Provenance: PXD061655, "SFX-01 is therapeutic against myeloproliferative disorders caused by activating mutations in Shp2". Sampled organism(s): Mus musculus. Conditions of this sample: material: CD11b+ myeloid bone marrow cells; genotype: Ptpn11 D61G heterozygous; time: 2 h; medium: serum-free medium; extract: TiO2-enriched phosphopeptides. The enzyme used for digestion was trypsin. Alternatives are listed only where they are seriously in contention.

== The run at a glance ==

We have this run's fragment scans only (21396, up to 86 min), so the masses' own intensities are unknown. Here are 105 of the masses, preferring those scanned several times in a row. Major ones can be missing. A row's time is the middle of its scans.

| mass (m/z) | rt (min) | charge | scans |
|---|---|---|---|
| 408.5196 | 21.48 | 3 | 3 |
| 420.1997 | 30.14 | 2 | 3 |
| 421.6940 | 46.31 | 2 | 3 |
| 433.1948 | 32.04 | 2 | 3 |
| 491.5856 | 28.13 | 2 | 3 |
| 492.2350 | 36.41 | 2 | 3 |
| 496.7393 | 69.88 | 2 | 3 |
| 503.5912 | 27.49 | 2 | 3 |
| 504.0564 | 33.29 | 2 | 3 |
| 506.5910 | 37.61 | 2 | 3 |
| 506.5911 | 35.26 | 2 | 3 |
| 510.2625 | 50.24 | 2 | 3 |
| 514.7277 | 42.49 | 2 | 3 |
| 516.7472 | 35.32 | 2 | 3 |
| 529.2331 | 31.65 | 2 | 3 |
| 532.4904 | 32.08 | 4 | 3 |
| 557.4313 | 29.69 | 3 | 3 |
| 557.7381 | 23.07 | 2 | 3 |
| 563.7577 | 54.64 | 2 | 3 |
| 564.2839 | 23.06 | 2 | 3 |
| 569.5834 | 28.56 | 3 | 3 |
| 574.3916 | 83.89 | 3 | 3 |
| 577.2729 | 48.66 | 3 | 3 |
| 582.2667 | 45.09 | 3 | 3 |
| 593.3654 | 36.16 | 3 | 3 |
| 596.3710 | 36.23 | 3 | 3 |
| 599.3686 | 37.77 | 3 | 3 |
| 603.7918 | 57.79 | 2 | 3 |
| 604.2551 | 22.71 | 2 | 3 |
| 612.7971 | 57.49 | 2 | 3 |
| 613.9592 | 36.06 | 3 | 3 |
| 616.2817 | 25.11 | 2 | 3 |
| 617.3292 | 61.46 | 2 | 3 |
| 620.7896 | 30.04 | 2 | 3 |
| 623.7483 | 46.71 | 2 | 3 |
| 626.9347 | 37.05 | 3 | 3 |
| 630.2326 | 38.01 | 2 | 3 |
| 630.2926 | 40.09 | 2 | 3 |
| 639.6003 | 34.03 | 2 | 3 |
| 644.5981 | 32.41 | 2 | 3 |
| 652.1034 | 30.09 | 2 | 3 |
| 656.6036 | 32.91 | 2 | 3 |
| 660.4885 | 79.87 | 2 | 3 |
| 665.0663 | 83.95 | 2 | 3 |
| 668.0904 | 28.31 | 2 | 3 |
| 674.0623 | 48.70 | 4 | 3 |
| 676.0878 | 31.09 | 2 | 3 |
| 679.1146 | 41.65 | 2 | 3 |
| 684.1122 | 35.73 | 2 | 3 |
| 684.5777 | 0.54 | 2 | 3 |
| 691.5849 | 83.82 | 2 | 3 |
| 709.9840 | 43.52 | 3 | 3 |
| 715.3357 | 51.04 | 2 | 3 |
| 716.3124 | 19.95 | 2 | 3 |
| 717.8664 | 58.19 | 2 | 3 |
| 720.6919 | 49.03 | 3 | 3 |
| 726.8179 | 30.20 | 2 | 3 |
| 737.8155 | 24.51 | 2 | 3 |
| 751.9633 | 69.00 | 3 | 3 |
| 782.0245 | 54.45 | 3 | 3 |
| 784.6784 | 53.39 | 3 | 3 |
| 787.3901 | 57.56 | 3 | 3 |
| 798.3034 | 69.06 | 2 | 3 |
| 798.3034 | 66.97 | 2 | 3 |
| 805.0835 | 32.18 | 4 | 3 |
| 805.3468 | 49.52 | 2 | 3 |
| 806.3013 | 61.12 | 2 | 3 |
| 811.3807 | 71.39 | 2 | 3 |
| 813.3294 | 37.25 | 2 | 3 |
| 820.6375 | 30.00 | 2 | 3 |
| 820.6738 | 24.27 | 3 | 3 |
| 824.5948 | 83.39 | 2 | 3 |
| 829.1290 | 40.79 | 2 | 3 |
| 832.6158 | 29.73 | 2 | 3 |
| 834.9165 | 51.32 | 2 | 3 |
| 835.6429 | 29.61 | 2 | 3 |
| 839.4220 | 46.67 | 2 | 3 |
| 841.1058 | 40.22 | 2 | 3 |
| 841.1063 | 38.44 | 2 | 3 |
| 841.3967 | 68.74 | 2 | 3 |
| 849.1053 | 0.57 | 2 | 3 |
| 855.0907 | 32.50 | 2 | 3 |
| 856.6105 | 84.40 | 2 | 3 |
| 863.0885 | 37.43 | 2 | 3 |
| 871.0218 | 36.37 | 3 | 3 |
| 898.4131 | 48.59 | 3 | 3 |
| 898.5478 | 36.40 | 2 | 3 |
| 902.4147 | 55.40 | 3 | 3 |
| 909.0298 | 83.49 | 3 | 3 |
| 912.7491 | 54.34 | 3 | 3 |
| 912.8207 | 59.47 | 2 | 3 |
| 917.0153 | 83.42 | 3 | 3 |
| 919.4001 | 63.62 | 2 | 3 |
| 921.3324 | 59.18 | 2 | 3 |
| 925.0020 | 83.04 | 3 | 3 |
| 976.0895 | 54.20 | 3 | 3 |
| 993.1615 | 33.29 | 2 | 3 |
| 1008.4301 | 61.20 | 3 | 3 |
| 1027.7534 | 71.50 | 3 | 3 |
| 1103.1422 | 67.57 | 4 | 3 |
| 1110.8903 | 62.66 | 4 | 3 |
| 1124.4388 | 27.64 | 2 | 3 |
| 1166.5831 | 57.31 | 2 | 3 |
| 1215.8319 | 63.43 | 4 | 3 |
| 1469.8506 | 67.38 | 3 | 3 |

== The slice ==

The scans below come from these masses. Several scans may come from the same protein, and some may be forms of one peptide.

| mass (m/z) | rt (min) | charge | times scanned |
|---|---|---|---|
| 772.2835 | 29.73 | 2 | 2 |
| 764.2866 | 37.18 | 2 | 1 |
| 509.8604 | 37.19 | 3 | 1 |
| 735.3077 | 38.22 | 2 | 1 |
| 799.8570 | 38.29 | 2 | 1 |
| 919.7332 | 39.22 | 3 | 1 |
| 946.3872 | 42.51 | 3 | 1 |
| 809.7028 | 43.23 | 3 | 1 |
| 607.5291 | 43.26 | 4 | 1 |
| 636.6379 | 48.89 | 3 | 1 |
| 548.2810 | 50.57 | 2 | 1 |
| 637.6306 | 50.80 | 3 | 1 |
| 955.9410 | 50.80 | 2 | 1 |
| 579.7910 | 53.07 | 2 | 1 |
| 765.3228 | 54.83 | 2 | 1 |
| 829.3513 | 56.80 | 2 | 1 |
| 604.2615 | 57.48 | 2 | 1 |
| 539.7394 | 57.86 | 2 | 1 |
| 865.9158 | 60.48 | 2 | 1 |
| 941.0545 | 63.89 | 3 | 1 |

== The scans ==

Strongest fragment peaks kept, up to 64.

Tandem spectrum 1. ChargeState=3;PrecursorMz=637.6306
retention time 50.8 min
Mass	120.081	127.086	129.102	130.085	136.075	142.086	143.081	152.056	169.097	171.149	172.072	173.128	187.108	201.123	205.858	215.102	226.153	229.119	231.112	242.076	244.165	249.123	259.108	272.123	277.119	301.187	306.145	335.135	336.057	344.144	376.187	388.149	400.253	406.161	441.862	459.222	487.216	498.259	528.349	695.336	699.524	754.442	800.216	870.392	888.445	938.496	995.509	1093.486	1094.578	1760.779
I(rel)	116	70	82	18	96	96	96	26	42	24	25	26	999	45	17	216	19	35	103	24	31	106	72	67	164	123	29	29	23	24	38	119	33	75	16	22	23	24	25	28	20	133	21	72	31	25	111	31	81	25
Sequence: DVEFEVVGDS[Phospho]PEKVGPK
Match probability: 99%
Lower-ranked matches: none in contention
Explained peaks: 120.081 imm(F), 129.102 y1-H2O, 130.085 y1-NH3, 187.108 a2, 201.123 internal VE-CO, 215.102 b2, 226.153 y2-H2O, 229.119 internal VE, 244.165 y2, 249.123 internal EF-CO, 259.108 internal EF-H2O, 272.123 internal VGD, 277.119 internal EF, 301.187 y3, 344.144 b3, 376.187 internal VEF, 388.149 internal EFE-H2O, 400.253 y4, 406.161 internal EFE, 498.259 y10-H3PO4++, 528.349 y5, 754.442 y7, 938.496 y9-H3PO4, 995.509 y10-H3PO4, 1093.486 y10, 1094.578 y11-H3PO4

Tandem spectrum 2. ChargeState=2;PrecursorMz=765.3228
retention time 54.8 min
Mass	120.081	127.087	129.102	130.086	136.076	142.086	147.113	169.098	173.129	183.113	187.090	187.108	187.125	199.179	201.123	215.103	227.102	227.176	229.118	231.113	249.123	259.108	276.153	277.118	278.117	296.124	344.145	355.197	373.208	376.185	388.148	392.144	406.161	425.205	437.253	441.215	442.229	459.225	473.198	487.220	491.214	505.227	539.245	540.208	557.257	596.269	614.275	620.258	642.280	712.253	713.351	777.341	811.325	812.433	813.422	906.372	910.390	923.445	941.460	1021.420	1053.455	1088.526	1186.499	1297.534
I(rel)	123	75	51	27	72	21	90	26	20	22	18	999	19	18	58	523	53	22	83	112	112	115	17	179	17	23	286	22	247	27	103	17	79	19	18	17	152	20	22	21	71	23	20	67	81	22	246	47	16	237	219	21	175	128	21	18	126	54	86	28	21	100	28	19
Compared with scan 1, the neutral mass is about 381.24 Da lighter. Shared peaks include scan 1's b2 and b3. Moved by the same mass: scan 1's y5 to 147.113 (y1 here), y7 to 373.208 (y3 here), y10 to 712.253 (y6 here).
Sequence: DVEFEVVGDS[Phospho]PEK
Match probability: 99%
Lower-ranked matches: none in contention
Explained peaks: 120.081 imm(F), 129.102 y1-H2O, 130.086 y1-NH3, 147.113 y1, 187.108 a2, 201.123 internal VE-CO, 215.103 b2, 227.102 internal PE, 229.118 internal VE, 249.123 internal EF-CO, 259.108 internal EF-H2O, 276.153 y2, 277.118 internal EF, 344.145 b3, 355.197 y3-H2O, 373.208 y3, 376.185 internal VEF, 406.161 y7++, 442.229 y4-H3PO4, 473.198 b4-H2O, 491.214 b4, 505.227 internal VEFE, 540.208 y4, 557.257 y5-H3PO4, 614.275 y6-H3PO4, 620.258 b5, 712.253 y6, 713.351 y7-H3PO4, 811.325 y7, 910.390 y8, 941.460 y9-H3PO4, 1021.420 y9-H2O, 1088.526 y10-H3PO4, 1186.499 y10, 1297.534 y11-H2O

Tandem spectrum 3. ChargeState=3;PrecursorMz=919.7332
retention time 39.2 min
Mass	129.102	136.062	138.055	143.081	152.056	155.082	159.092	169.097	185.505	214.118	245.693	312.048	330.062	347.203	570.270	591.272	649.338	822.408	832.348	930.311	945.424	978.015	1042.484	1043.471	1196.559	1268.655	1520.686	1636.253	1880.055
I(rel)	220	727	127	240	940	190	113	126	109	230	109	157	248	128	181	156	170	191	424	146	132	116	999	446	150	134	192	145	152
Sequence: AAAAGLGHPSSPGGSEDGPPIS[Phospho]GDEDTAR as its M+1 isotope
Match probability: 90%
Lower-ranked matches: none in contention
Explained peaks: 143.081 b2, 214.118 b3, 347.203 y3, 570.270 y11-H3PO4++, 591.272 y5, 649.338 b8, 832.348 y8-H3PO4, 930.311 y8, 945.424 y9-H3PO4, 1042.484 y10-H3PO4, 1196.559 y12-H3PO4

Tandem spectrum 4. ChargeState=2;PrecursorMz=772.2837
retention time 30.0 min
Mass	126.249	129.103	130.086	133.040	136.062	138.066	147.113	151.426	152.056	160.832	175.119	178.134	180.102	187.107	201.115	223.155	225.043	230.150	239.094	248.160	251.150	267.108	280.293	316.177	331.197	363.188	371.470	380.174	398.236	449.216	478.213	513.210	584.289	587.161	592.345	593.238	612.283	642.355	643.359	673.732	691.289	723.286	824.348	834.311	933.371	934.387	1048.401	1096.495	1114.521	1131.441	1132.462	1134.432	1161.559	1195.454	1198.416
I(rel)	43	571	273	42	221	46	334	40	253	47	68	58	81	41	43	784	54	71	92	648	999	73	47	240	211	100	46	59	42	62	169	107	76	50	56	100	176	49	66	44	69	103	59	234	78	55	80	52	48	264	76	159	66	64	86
Sequence: HLM[Oxidation]DVGS[Phospho]DDDDTK
Match probability: 99%
Lower-ranked matches: none in contention
Explained peaks: 129.103 y1-H2O, 130.086 y1-NH3, 147.113 y1, 223.155 a2, 230.150 y2-H2O, 248.160 y2, 251.150 b2, 363.188 y3, 380.174 b3-H2O, 449.216 b4-CH4SO, 478.213 y4, 513.210 b4, 584.289 a5, 593.238 y5, 612.283 b5, 723.286 precursor-H3PO4++, 834.311 y8-H3PO4, 933.371 y9-H3PO4, 1048.401 y10-H3PO4, 1195.454 y11-H3PO4, 1198.416 b11-H3PO4

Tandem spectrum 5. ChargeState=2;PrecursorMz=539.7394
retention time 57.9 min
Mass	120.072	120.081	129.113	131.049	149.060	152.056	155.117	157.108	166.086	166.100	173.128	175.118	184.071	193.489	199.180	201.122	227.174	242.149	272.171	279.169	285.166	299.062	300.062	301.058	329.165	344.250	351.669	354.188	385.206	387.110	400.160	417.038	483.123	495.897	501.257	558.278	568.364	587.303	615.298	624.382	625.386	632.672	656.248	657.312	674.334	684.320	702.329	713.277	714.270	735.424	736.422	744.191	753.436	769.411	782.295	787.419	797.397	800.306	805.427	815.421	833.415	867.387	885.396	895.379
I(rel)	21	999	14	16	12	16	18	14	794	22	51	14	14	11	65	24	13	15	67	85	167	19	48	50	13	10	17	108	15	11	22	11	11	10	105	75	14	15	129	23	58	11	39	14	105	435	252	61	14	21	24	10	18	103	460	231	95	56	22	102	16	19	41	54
Sequence: RQS[Phospho]FGGSLF
Match probability: 99%
Lower-ranked matches: none in contention
Explained peaks: 120.081 imm(F), 129.113 a1, 166.086 y1, 173.128 internal SL-CO, 201.122 internal SL, 279.169 y2, 285.166 b2, 351.669 b7-H3PO4++, 354.188 b3-H3PO4, 501.257 b4-H3PO4, 558.278 b5-H3PO4, 615.298 b6-H3PO4, 656.248 b5, 702.329 b7-H3PO4, 713.277 b6, 782.295 b7-H2O, 800.306 b7, 815.421 b8-H3PO4, 895.379 b8-H2O

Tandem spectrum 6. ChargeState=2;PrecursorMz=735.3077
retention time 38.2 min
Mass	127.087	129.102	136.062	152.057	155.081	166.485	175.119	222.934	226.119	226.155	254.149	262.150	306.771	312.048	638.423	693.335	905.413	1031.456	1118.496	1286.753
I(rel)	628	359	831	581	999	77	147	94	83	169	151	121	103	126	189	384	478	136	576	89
Sequence: GPVSGS[Phospho]PDSMNVSR
Match probability: 98%
Lower-ranked matches: none in contention
Explained peaks: 127.087 a2, 155.081 b2, 175.119 y1, 226.155 a3, 254.149 b3, 262.150 y2, 693.335 y6, 905.413 y8, 1031.456 y10-H3PO4, 1118.496 y11-H3PO4

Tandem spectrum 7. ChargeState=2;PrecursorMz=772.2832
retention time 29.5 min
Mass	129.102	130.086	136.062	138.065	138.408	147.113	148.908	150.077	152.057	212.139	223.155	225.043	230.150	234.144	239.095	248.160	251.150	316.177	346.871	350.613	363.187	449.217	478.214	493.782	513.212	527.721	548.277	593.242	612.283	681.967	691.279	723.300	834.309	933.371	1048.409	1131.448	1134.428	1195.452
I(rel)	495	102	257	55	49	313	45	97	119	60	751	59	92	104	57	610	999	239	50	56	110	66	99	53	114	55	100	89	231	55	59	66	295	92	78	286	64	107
The same precursor as scan 4. Shared peaks include that scan's b2, b4, b5, y1, y2, y3, y4 and y5.
Sequence: HLM[Oxidation]DVGS[Phospho]DDDDTK
Match probability: 99%
Lower-ranked matches: none in contention
Explained peaks: 129.102 y1-H2O, 130.086 y1-NH3, 147.113 y1, 223.155 a2, 230.150 y2-H2O, 248.160 y2, 251.150 b2, 363.187 y3, 449.217 b4-CH4SO, 478.214 y4, 513.212 b4, 593.242 y5, 612.283 b5, 723.300 precursor-H3PO4++, 834.309 y8-H3PO4, 933.371 y9-H3PO4, 1048.409 y10-H3PO4

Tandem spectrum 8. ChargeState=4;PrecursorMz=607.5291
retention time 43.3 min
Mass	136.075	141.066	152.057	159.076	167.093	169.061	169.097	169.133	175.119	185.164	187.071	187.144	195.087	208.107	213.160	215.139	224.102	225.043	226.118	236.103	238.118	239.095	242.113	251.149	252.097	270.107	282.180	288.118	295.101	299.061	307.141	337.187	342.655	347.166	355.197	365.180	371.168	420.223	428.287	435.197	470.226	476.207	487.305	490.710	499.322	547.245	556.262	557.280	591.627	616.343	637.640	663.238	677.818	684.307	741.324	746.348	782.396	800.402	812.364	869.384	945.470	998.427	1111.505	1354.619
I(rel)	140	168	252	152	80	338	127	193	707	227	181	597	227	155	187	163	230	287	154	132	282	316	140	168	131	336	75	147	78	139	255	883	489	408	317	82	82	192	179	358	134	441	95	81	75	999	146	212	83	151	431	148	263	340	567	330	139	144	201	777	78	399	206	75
Sequence: EGTLSS[Phospho]PALHGSVLEGAGHAEGDR
Match probability: 70%
Lower-ranked matches: EGTLS[Phospho]SPALHGSVLEGAGHAEGDR (prob. 25%)
The peaks do not settle the modification site.
Explained peaks (first sequence): 159.076 a2, 167.093 internal HG-CO, 169.061 b2-H2O, 169.097 internal PA, 175.119 y1, 185.164 internal VL-CO, 187.071 b2, 187.144 internal TL-CO, 195.087 internal HG, 213.160 internal VL, 215.139 internal TL, 251.149 internal LH, 270.107 b3-H2O, 282.180 internal PAL, 288.118 b3, 342.655 y6++, 347.166 y3, 371.168 y7++, 435.197 y9++, 470.226 b5-H2O, 476.207 y4, 490.710 y10-H2O++, 547.245 y5, 556.262 y11++, 591.627 y18+++, 677.818 y14++, 684.307 y6, 741.324 y7, 746.348 y15++, 812.364 y8, 869.384 y9, 998.427 y10, 1111.505 y11, 1354.619 y14

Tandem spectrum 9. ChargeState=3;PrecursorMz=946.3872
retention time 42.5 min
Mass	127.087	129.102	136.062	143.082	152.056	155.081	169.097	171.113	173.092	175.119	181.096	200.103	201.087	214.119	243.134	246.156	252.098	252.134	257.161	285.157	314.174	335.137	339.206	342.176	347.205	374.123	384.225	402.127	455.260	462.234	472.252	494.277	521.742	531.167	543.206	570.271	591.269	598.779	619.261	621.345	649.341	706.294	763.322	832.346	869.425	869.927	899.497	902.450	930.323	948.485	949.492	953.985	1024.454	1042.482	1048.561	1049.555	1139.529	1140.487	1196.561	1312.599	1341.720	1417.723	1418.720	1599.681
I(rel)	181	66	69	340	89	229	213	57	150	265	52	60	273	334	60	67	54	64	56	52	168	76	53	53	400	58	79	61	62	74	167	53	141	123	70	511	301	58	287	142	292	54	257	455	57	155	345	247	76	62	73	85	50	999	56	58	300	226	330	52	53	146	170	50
Sequence: AAAAGLGHPSS[Phospho]PGGSEDGPPIS[Phospho]GDEDTAR as its M+1 isotope
Match probability: 65%
Lower-ranked matches: AAAAGLGHPS[Phospho]SPGGSEDGPPIS[Phospho]GDEDTAR as its M+1 isotope (prob. 20%); AAAAGLGHPSSPGGS[Phospho]EDGPPIS[Phospho]GDEDTAR as its M+1 isotope (prob. 10%)
The peaks do not settle the modification site.
Explained peaks (first sequence): 127.087 internal PG-CO, 143.082 b2, 155.081 internal PG, 171.113 internal GL, 173.092 internal TA, 175.119 y1, 200.103 internal AAG, 214.119 b3, 246.156 y2, 252.134 internal GPP, 257.161 a4, 285.157 b4, 342.176 b5, 347.205 y3, 455.260 b6, 462.234 y4, 494.277 b7-H2O, 521.742 y10-H3PO4++, 543.206 internal PGGSED, 570.271 y11-H3PO4++, 591.269 y5, 598.779 y12-H3PO4++, 619.261 y11++, 621.345 a8, 649.341 b8, 706.294 y6, 763.322 y7, 832.346 y8-H3PO4, 902.450 b11-H3PO4, 930.323 y8, 1042.482 y10-H3PO4, 1139.529 y11-H3PO4, 1196.561 y12-H3PO4

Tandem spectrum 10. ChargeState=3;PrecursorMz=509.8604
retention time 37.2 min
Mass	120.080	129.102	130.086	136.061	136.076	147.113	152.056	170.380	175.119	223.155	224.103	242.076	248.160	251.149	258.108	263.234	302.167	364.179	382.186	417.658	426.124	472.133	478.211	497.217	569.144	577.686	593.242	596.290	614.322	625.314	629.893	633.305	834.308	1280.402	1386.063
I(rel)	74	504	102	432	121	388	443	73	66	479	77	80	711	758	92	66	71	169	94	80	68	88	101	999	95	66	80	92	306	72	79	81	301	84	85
Relative to scan 7, the neutral mass is about 15.99 Da lighter. Shared peaks include that scan's b2, y1, y2, y4 and y5. Shifted by that mass: scan 7's b4 to 497.217, b5 to 596.290.
Sequence: HLMDVGS[Phospho]DDDDTK
Match probability: 99%
Lower-ranked matches: none in contention
Explained peaks: 129.102 y1-H2O, 130.086 y1-NH3, 147.113 y1, 223.155 a2, 248.160 y2, 251.149 b2, 364.179 b3-H2O, 382.186 b3, 417.658 y8-H3PO4++, 478.211 y4, 497.217 b4, 593.242 y5, 596.290 b5, 834.308 y8-H3PO4, 1280.402 b11

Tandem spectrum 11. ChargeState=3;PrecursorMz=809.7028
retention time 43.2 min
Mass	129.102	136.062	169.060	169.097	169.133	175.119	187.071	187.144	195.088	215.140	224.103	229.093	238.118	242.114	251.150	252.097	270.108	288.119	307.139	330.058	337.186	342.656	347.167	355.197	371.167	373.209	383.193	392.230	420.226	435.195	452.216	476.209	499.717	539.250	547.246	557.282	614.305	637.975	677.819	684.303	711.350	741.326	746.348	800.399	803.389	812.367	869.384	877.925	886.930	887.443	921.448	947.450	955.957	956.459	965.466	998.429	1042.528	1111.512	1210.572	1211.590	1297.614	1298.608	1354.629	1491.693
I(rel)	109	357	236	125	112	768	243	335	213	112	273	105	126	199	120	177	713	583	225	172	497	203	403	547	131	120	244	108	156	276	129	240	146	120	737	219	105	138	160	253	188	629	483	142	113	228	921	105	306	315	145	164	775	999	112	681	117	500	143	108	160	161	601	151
Sequence: EGTLSS[Phospho]PALHGSVLEGAGHAEGDR
Match probability: 98%
Lower-ranked matches: none in contention
Explained peaks: 169.060 b2-H2O, 169.097 internal PA, 175.119 y1, 187.071 b2, 187.144 internal TL-CO, 195.088 internal HG, 215.140 internal TL, 251.150 internal LH, 270.108 b3-H2O, 288.119 b3, 342.656 y6++, 347.167 y3, 371.167 y7++, 383.193 b4-H2O, 435.195 y9++, 476.209 y4, 499.717 y10++, 547.246 y5, 677.819 y14++, 684.303 y6, 741.326 y7, 746.348 y15++, 812.367 y8, 869.384 y9, 877.925 y18-H2O++, 886.930 y18++, 921.448 y19-H3PO4++, 998.429 y10, 1111.512 y11, 1210.572 y12, 1297.614 y13, 1298.608 y13 13C, 1354.629 y14, 1491.693 y15

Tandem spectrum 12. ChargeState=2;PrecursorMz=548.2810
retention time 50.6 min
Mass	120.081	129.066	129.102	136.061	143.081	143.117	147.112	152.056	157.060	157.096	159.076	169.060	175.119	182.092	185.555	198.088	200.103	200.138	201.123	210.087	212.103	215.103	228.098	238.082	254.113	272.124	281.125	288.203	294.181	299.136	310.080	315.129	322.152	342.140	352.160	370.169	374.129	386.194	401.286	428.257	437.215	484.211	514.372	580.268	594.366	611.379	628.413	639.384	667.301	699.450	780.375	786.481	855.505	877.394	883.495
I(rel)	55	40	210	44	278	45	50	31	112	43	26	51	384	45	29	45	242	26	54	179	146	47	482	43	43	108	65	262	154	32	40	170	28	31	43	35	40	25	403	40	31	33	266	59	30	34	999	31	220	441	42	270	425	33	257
Sequence: AAS[Phospho]SANLLLR
Match probability: 99%
Lower-ranked matches: none in contention
Explained peaks: 143.081 b2, 159.076 internal SA, 175.119 y1, 212.103 b3-H3PO4, 288.203 y2, 299.136 b4-H3PO4, 310.080 b3, 370.169 b5-H3PO4, 401.286 y3, 428.257 y8-H3PO4++, 484.211 b6-H3PO4, 514.372 y4, 628.413 y5, 699.450 y6, 786.481 y7, 855.505 y8-H3PO4

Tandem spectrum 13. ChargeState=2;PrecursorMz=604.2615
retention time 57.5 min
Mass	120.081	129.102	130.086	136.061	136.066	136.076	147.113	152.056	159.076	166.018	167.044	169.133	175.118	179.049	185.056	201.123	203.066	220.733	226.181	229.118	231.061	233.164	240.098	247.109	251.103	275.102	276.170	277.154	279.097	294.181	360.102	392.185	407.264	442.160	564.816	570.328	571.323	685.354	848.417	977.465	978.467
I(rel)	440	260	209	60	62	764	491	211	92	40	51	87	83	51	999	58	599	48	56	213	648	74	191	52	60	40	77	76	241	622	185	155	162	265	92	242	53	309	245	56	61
Sequence: DDEYDYLFK
Match probability: 99%
Lower-ranked matches: none in contention
Explained peaks: 120.081 imm(F), 129.102 y1-H2O, 130.086 y1-NH3, 136.076 imm(Y), 147.113 y1, 203.066 a2, 231.061 b2, 251.103 internal YD-CO, 276.170 y2-H2O, 277.154 y2-NH3, 279.097 internal YD, 294.181 y2, 360.102 b3, 407.264 y3, 442.160 internal YDY, 570.328 y4, 685.354 y5, 848.417 y6, 977.465 y7, 978.467 y7 13C

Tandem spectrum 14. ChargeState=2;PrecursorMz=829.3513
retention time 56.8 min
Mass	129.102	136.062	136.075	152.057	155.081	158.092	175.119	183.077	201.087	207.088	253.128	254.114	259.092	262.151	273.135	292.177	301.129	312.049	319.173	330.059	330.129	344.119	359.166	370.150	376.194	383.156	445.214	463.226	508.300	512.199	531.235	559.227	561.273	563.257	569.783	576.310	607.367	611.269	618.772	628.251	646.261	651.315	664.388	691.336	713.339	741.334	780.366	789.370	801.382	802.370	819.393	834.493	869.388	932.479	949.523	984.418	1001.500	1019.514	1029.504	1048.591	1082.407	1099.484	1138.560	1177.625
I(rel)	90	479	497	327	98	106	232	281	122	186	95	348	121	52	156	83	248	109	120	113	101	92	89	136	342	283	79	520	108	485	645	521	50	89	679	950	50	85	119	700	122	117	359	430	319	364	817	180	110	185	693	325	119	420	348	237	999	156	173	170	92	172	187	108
Sequence: [Gln->pyro-Glu]-QFYHS[Phospho]IQDLSGGSR
Match probability: 99%
Lower-ranked matches: none in contention
Explained peaks: 136.075 imm(Y), 158.092 y1-NH3, 175.119 y1, 262.151 y2, 273.135 internal YH-CO, 301.129 internal YH, 319.173 y3, 359.166 y4-NH3, 376.194 y4, 445.214 y5-H2O, 463.226 y5, 531.235 a4, 559.227 b4, 569.783 y11-H3PO4++, 576.310 y6, 618.772 y11++, 628.251 b5-H3PO4, 651.315 y12-H3PO4++, 691.336 y7, 741.334 b6-H3PO4, 780.366 precursor-H3PO4++, 801.382 y8-H2O, 802.370 y8-NH3, 819.393 y8, 869.388 b7-H3PO4, 932.479 y9, 984.418 b8-H3PO4, 1001.500 y10-H3PO4, 1099.484 y10, 1138.560 y11-H3PO4

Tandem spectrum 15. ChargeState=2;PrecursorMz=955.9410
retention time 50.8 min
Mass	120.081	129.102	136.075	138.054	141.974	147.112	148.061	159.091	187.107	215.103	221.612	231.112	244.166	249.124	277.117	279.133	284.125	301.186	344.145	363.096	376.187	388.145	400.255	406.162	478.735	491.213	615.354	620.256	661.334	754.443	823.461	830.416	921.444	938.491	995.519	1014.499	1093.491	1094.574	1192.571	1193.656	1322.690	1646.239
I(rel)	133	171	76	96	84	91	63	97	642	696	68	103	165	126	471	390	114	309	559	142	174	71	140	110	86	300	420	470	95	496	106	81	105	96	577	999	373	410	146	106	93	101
Same neutral mass as scan 1, in a different charge state and at about the same time. Recurring here: that scan's b2, b3, y2, y3, y4, y7 and y10.
Sequence: DVEFEVVGDS[Phospho]PEKVGPK
Match probability: 99%
Lower-ranked matches: none in contention
Explained peaks: 120.081 imm(F), 129.102 y1-H2O, 147.112 y1, 187.107 a2, 215.103 b2, 244.166 y2, 249.124 internal EF-CO, 277.117 internal EF, 301.186 y3, 344.145 b3, 376.187 internal VEF, 400.255 y4, 406.162 internal EFE, 491.213 b4, 620.256 b5, 754.443 y7, 823.461 y8-H3PO4, 921.444 y8, 938.491 y9-H3PO4, 995.519 y10-H3PO4, 1093.491 y10, 1094.574 y11-H3PO4, 1193.656 y12-H3PO4, 1322.690 y13-H3PO4

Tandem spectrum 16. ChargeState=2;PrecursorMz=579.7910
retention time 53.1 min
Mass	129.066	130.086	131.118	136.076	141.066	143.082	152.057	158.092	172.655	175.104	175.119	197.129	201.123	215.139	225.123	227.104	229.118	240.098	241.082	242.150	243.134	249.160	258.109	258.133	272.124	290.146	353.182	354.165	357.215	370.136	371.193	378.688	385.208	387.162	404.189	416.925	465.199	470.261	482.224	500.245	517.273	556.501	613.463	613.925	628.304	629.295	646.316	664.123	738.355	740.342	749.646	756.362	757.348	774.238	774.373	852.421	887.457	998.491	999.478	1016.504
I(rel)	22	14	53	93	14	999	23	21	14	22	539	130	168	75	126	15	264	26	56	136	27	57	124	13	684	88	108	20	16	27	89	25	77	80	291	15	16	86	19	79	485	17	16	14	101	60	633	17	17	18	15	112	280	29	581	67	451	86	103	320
Sequence: AAEGGALADEVR
Match probability: 25%
Lower-ranked matches: none in contention
Explained peaks: 129.066 internal GA, 143.082 b2, 158.092 y1-NH3, 175.119 y1, 201.123 internal EV-CO, 229.118 internal EV, 240.098 internal AEG-H2O, 242.150 internal GAL, 258.109 internal AEG, 272.124 b3, 371.193 internal ALAD, 500.245 y4-H2O, 887.457 y9, 998.491 y10-H2O, 999.478 y10-NH3, 1016.504 y10

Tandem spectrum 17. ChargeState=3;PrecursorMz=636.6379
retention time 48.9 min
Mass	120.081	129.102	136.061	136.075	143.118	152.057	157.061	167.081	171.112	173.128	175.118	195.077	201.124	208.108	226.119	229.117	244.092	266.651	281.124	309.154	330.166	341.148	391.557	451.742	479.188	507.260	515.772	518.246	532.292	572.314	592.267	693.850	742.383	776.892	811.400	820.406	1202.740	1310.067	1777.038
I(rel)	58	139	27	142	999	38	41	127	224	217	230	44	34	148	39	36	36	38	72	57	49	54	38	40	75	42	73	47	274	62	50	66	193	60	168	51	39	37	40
Sequence: GLSS[Phospho]PNELQAAIDSNRR
Match probability: 98%
Lower-ranked matches: none in contention
Explained peaks: 143.118 a2, 171.112 b2, 173.128 internal LS-CO, 175.118 y1, 201.124 internal LS, 229.117 internal ID, 244.092 internal NE, 266.651 y4++, 341.148 internal PNE, 451.742 y8++, 507.260 y9-NH3++, 515.772 y9++, 532.292 y4, 572.314 y10++, 693.850 y12++, 742.383 y13++, 776.892 y14-H3PO4++, 820.406 y15-H3PO4++

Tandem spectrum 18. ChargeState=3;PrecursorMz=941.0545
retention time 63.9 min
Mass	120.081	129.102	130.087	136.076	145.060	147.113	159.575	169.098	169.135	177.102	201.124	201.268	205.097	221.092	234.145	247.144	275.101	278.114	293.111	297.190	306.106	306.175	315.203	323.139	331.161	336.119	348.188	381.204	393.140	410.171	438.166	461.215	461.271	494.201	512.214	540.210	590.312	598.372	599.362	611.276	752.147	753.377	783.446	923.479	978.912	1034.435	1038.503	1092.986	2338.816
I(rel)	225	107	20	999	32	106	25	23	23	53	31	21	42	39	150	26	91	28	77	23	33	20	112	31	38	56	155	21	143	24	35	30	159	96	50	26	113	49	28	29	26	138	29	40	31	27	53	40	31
Sequence: N[Deamidated]GY[Phospho]GFVEFEDSRDADDAVYELNSK
Match probability: 90%
Lower-ranked matches: none in contention
Explained peaks: 120.081 imm(F), 129.102 y1-H2O, 130.087 y1-NH3, 136.076 imm(Y), 145.060 a2, 147.113 y1, 177.102 internal GF-CO, 205.097 internal GF, 234.145 y2, 247.144 internal FV, 275.101 internal YE-H2O, 293.111 internal YE, 331.161 y3-NH3, 348.188 y3, 461.271 y4, 590.312 y5, 753.377 y6, 923.479 y8, 1038.503 y9, 1092.986 y19-NH3++

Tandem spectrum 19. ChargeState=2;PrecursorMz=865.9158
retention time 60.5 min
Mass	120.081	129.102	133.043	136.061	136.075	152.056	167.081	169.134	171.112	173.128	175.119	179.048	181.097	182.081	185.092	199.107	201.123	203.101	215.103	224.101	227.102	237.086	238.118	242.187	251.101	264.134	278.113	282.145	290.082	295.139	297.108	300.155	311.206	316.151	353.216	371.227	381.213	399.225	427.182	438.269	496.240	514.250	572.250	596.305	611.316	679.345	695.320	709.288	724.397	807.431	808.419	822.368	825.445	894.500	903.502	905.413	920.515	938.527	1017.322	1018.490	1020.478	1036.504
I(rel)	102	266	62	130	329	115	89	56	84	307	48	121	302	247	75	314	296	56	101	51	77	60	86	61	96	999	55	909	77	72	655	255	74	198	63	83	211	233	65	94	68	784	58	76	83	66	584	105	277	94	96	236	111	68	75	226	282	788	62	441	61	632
Sequence: KLS[Phospho]GDQITLPTTVDY
Match probability: 99%
Lower-ranked matches: none in contention
Explained peaks: 136.075 imm(Y), 182.081 y1, 242.187 b2, 282.145 internal PTT-H2O, 297.108 y2, 300.155 internal PTT, 311.206 b3-H3PO4, 316.151 internal TVD, 399.225 internal PTTV, 514.250 internal PTTVD, 611.316 b6-H3PO4, 695.320 y6, 709.288 b6, 724.397 b7-H3PO4, 808.419 y7, 822.368 b7, 825.445 b8-H3PO4, 905.413 b8-H2O, 938.527 b9-H3PO4, 1018.490 b9-H2O, 1036.504 b9

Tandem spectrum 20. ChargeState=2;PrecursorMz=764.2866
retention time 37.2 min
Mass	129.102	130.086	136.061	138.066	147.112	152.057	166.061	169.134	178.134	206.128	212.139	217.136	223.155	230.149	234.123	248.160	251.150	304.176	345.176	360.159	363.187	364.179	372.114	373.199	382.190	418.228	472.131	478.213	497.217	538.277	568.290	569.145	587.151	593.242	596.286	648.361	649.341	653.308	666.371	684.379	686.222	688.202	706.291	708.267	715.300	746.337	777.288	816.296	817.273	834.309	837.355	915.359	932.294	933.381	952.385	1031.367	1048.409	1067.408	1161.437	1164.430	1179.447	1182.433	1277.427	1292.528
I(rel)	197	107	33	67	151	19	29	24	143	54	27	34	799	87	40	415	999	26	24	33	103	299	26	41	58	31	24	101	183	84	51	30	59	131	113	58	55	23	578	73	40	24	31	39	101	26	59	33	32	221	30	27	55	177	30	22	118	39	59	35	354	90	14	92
Same neutral mass as scan 10, at another charge and at about the same time. Shared peaks include scan 10's b2, b3, b4, b5, y1, y2, y4 and y5.
Sequence: HLMDVGS[Phospho]DDDDTK
Match probability: 99%
Lower-ranked matches: none in contention
Explained peaks: 129.102 y1-H2O, 130.086 y1-NH3, 147.112 y1, 223.155 a2, 230.149 y2-H2O, 248.160 y2, 251.150 b2, 345.176 y3-H2O, 360.159 internal LMD, 363.187 y3, 364.179 b3-H2O, 382.190 b3, 478.213 y4, 497.217 b4, 568.290 a5, 593.242 y5, 596.286 b5, 653.308 b6, 708.267 y6, 715.300 precursor-H3PO4++, 777.288 y7-H3PO4, 834.309 y8-H3PO4, 837.355 b8-H3PO4, 932.294 y8, 933.381 y9-H3PO4, 952.385 b9-H3PO4, 1048.409 y10-H3PO4, 1067.408 b10-H3PO4, 1179.447 y11-H3PO4, 1182.433 b11-H3PO4, 1277.427 y11, 1292.528 y12-H3PO4

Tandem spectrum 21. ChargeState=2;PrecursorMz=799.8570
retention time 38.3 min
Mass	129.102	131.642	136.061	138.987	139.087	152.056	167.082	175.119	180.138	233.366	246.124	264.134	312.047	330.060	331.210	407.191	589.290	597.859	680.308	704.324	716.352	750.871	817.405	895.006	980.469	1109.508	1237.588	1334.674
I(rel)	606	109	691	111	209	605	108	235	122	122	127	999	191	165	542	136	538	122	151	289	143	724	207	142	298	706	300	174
Sequence: S[Phospho]PPKEYIDEEGVR
Match probability: 99%
Lower-ranked matches: none in contention
Explained peaks: 167.082 b2-H3PO4, 175.119 y1, 264.134 b3-H3PO4, 331.210 y3, 589.290 y5, 704.324 y6, 716.352 y12++, 750.871 precursor-H3PO4++, 817.405 y7, 980.469 y8, 1109.508 y9, 1237.588 y10, 1334.674 y11

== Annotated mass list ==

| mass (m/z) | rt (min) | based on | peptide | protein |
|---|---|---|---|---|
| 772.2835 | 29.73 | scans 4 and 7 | HLM[Oxidation]DVGS[Phospho]DDDDTK | Arid3a |
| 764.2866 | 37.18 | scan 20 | HLMDVGS[Phospho]DDDDTK | Arid3a |
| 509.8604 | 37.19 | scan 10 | HLMDVGS[Phospho]DDDDTK | Arid3a |
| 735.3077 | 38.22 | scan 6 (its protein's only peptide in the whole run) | GPVSGS[Phospho]PDSMNVSR | Ikbkb (rests on one peptide) |
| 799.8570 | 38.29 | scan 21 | S[Phospho]PPKEYIDEEGVR | Sap130 |
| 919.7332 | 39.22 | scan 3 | AAAAGLGHPSSPGGSEDGPPIS[Phospho]GDEDTAR as its M+1 isotope | Arid3a |
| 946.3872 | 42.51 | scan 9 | AAAAGLGHPSS[Phospho]PGGSEDGPPIS[Phospho]GDEDTAR as its M+1 isotope (site uncertain) | Arid3a |
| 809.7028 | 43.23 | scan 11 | EGTLSS[Phospho]PALHGSVLEGAGHAEGDR | Arid3a |
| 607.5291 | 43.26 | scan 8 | EGTLSS[Phospho]PALHGSVLEGAGHAEGDR (site uncertain) | Arid3a |
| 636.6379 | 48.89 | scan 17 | GLSS[Phospho]PNELQAAIDSNRR | Arid3a |
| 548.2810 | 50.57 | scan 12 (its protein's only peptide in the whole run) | AAS[Phospho]SANLLLR | Eml3 (rests on one peptide) |
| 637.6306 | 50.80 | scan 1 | DVEFEVVGDS[Phospho]PEKVGPK | Uba2 |
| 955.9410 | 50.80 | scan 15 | DVEFEVVGDS[Phospho]PEKVGPK | Uba2 |
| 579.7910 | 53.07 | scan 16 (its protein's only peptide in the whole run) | AAEGGALADEVR (only a guess) | Angptl6, if the peptide is right (rests on one peptide) |
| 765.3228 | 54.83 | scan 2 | DVEFEVVGDS[Phospho]PEK | Uba2 |
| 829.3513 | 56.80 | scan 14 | [Gln->pyro-Glu]-QFYHS[Phospho]IQDLSGGSR | Araf |
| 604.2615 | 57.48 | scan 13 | DDEYDYLFK | Rab11b (or a close relative) |
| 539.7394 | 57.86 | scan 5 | RQS[Phospho]FGGSLF | Arid3a |
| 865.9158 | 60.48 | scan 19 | KLS[Phospho]GDQITLPTTVDY | Ebag9 |
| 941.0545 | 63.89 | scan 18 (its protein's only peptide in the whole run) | N[Deamidated]GY[Phospho]GFVEFEDSRDADDAVYELNSK | Srsf6 (rests on one peptide) |

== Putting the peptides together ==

- Scans 1, 2 and 15: 2 peptides of SUMO-activating enzyme subunit 2 (Uba2, Q9Z1F9). These scans cover residues 539-555 of its 638 residues.
- Scans 3, 4, 5, 7, 8, 9, 10, 11, 17 and 20: 5 peptides of AT-rich interactive domain-containing protein 3A (Arid3a, Q62431). These scans cover residues 68-133, 336-352 and 356-364 of its 601 residues.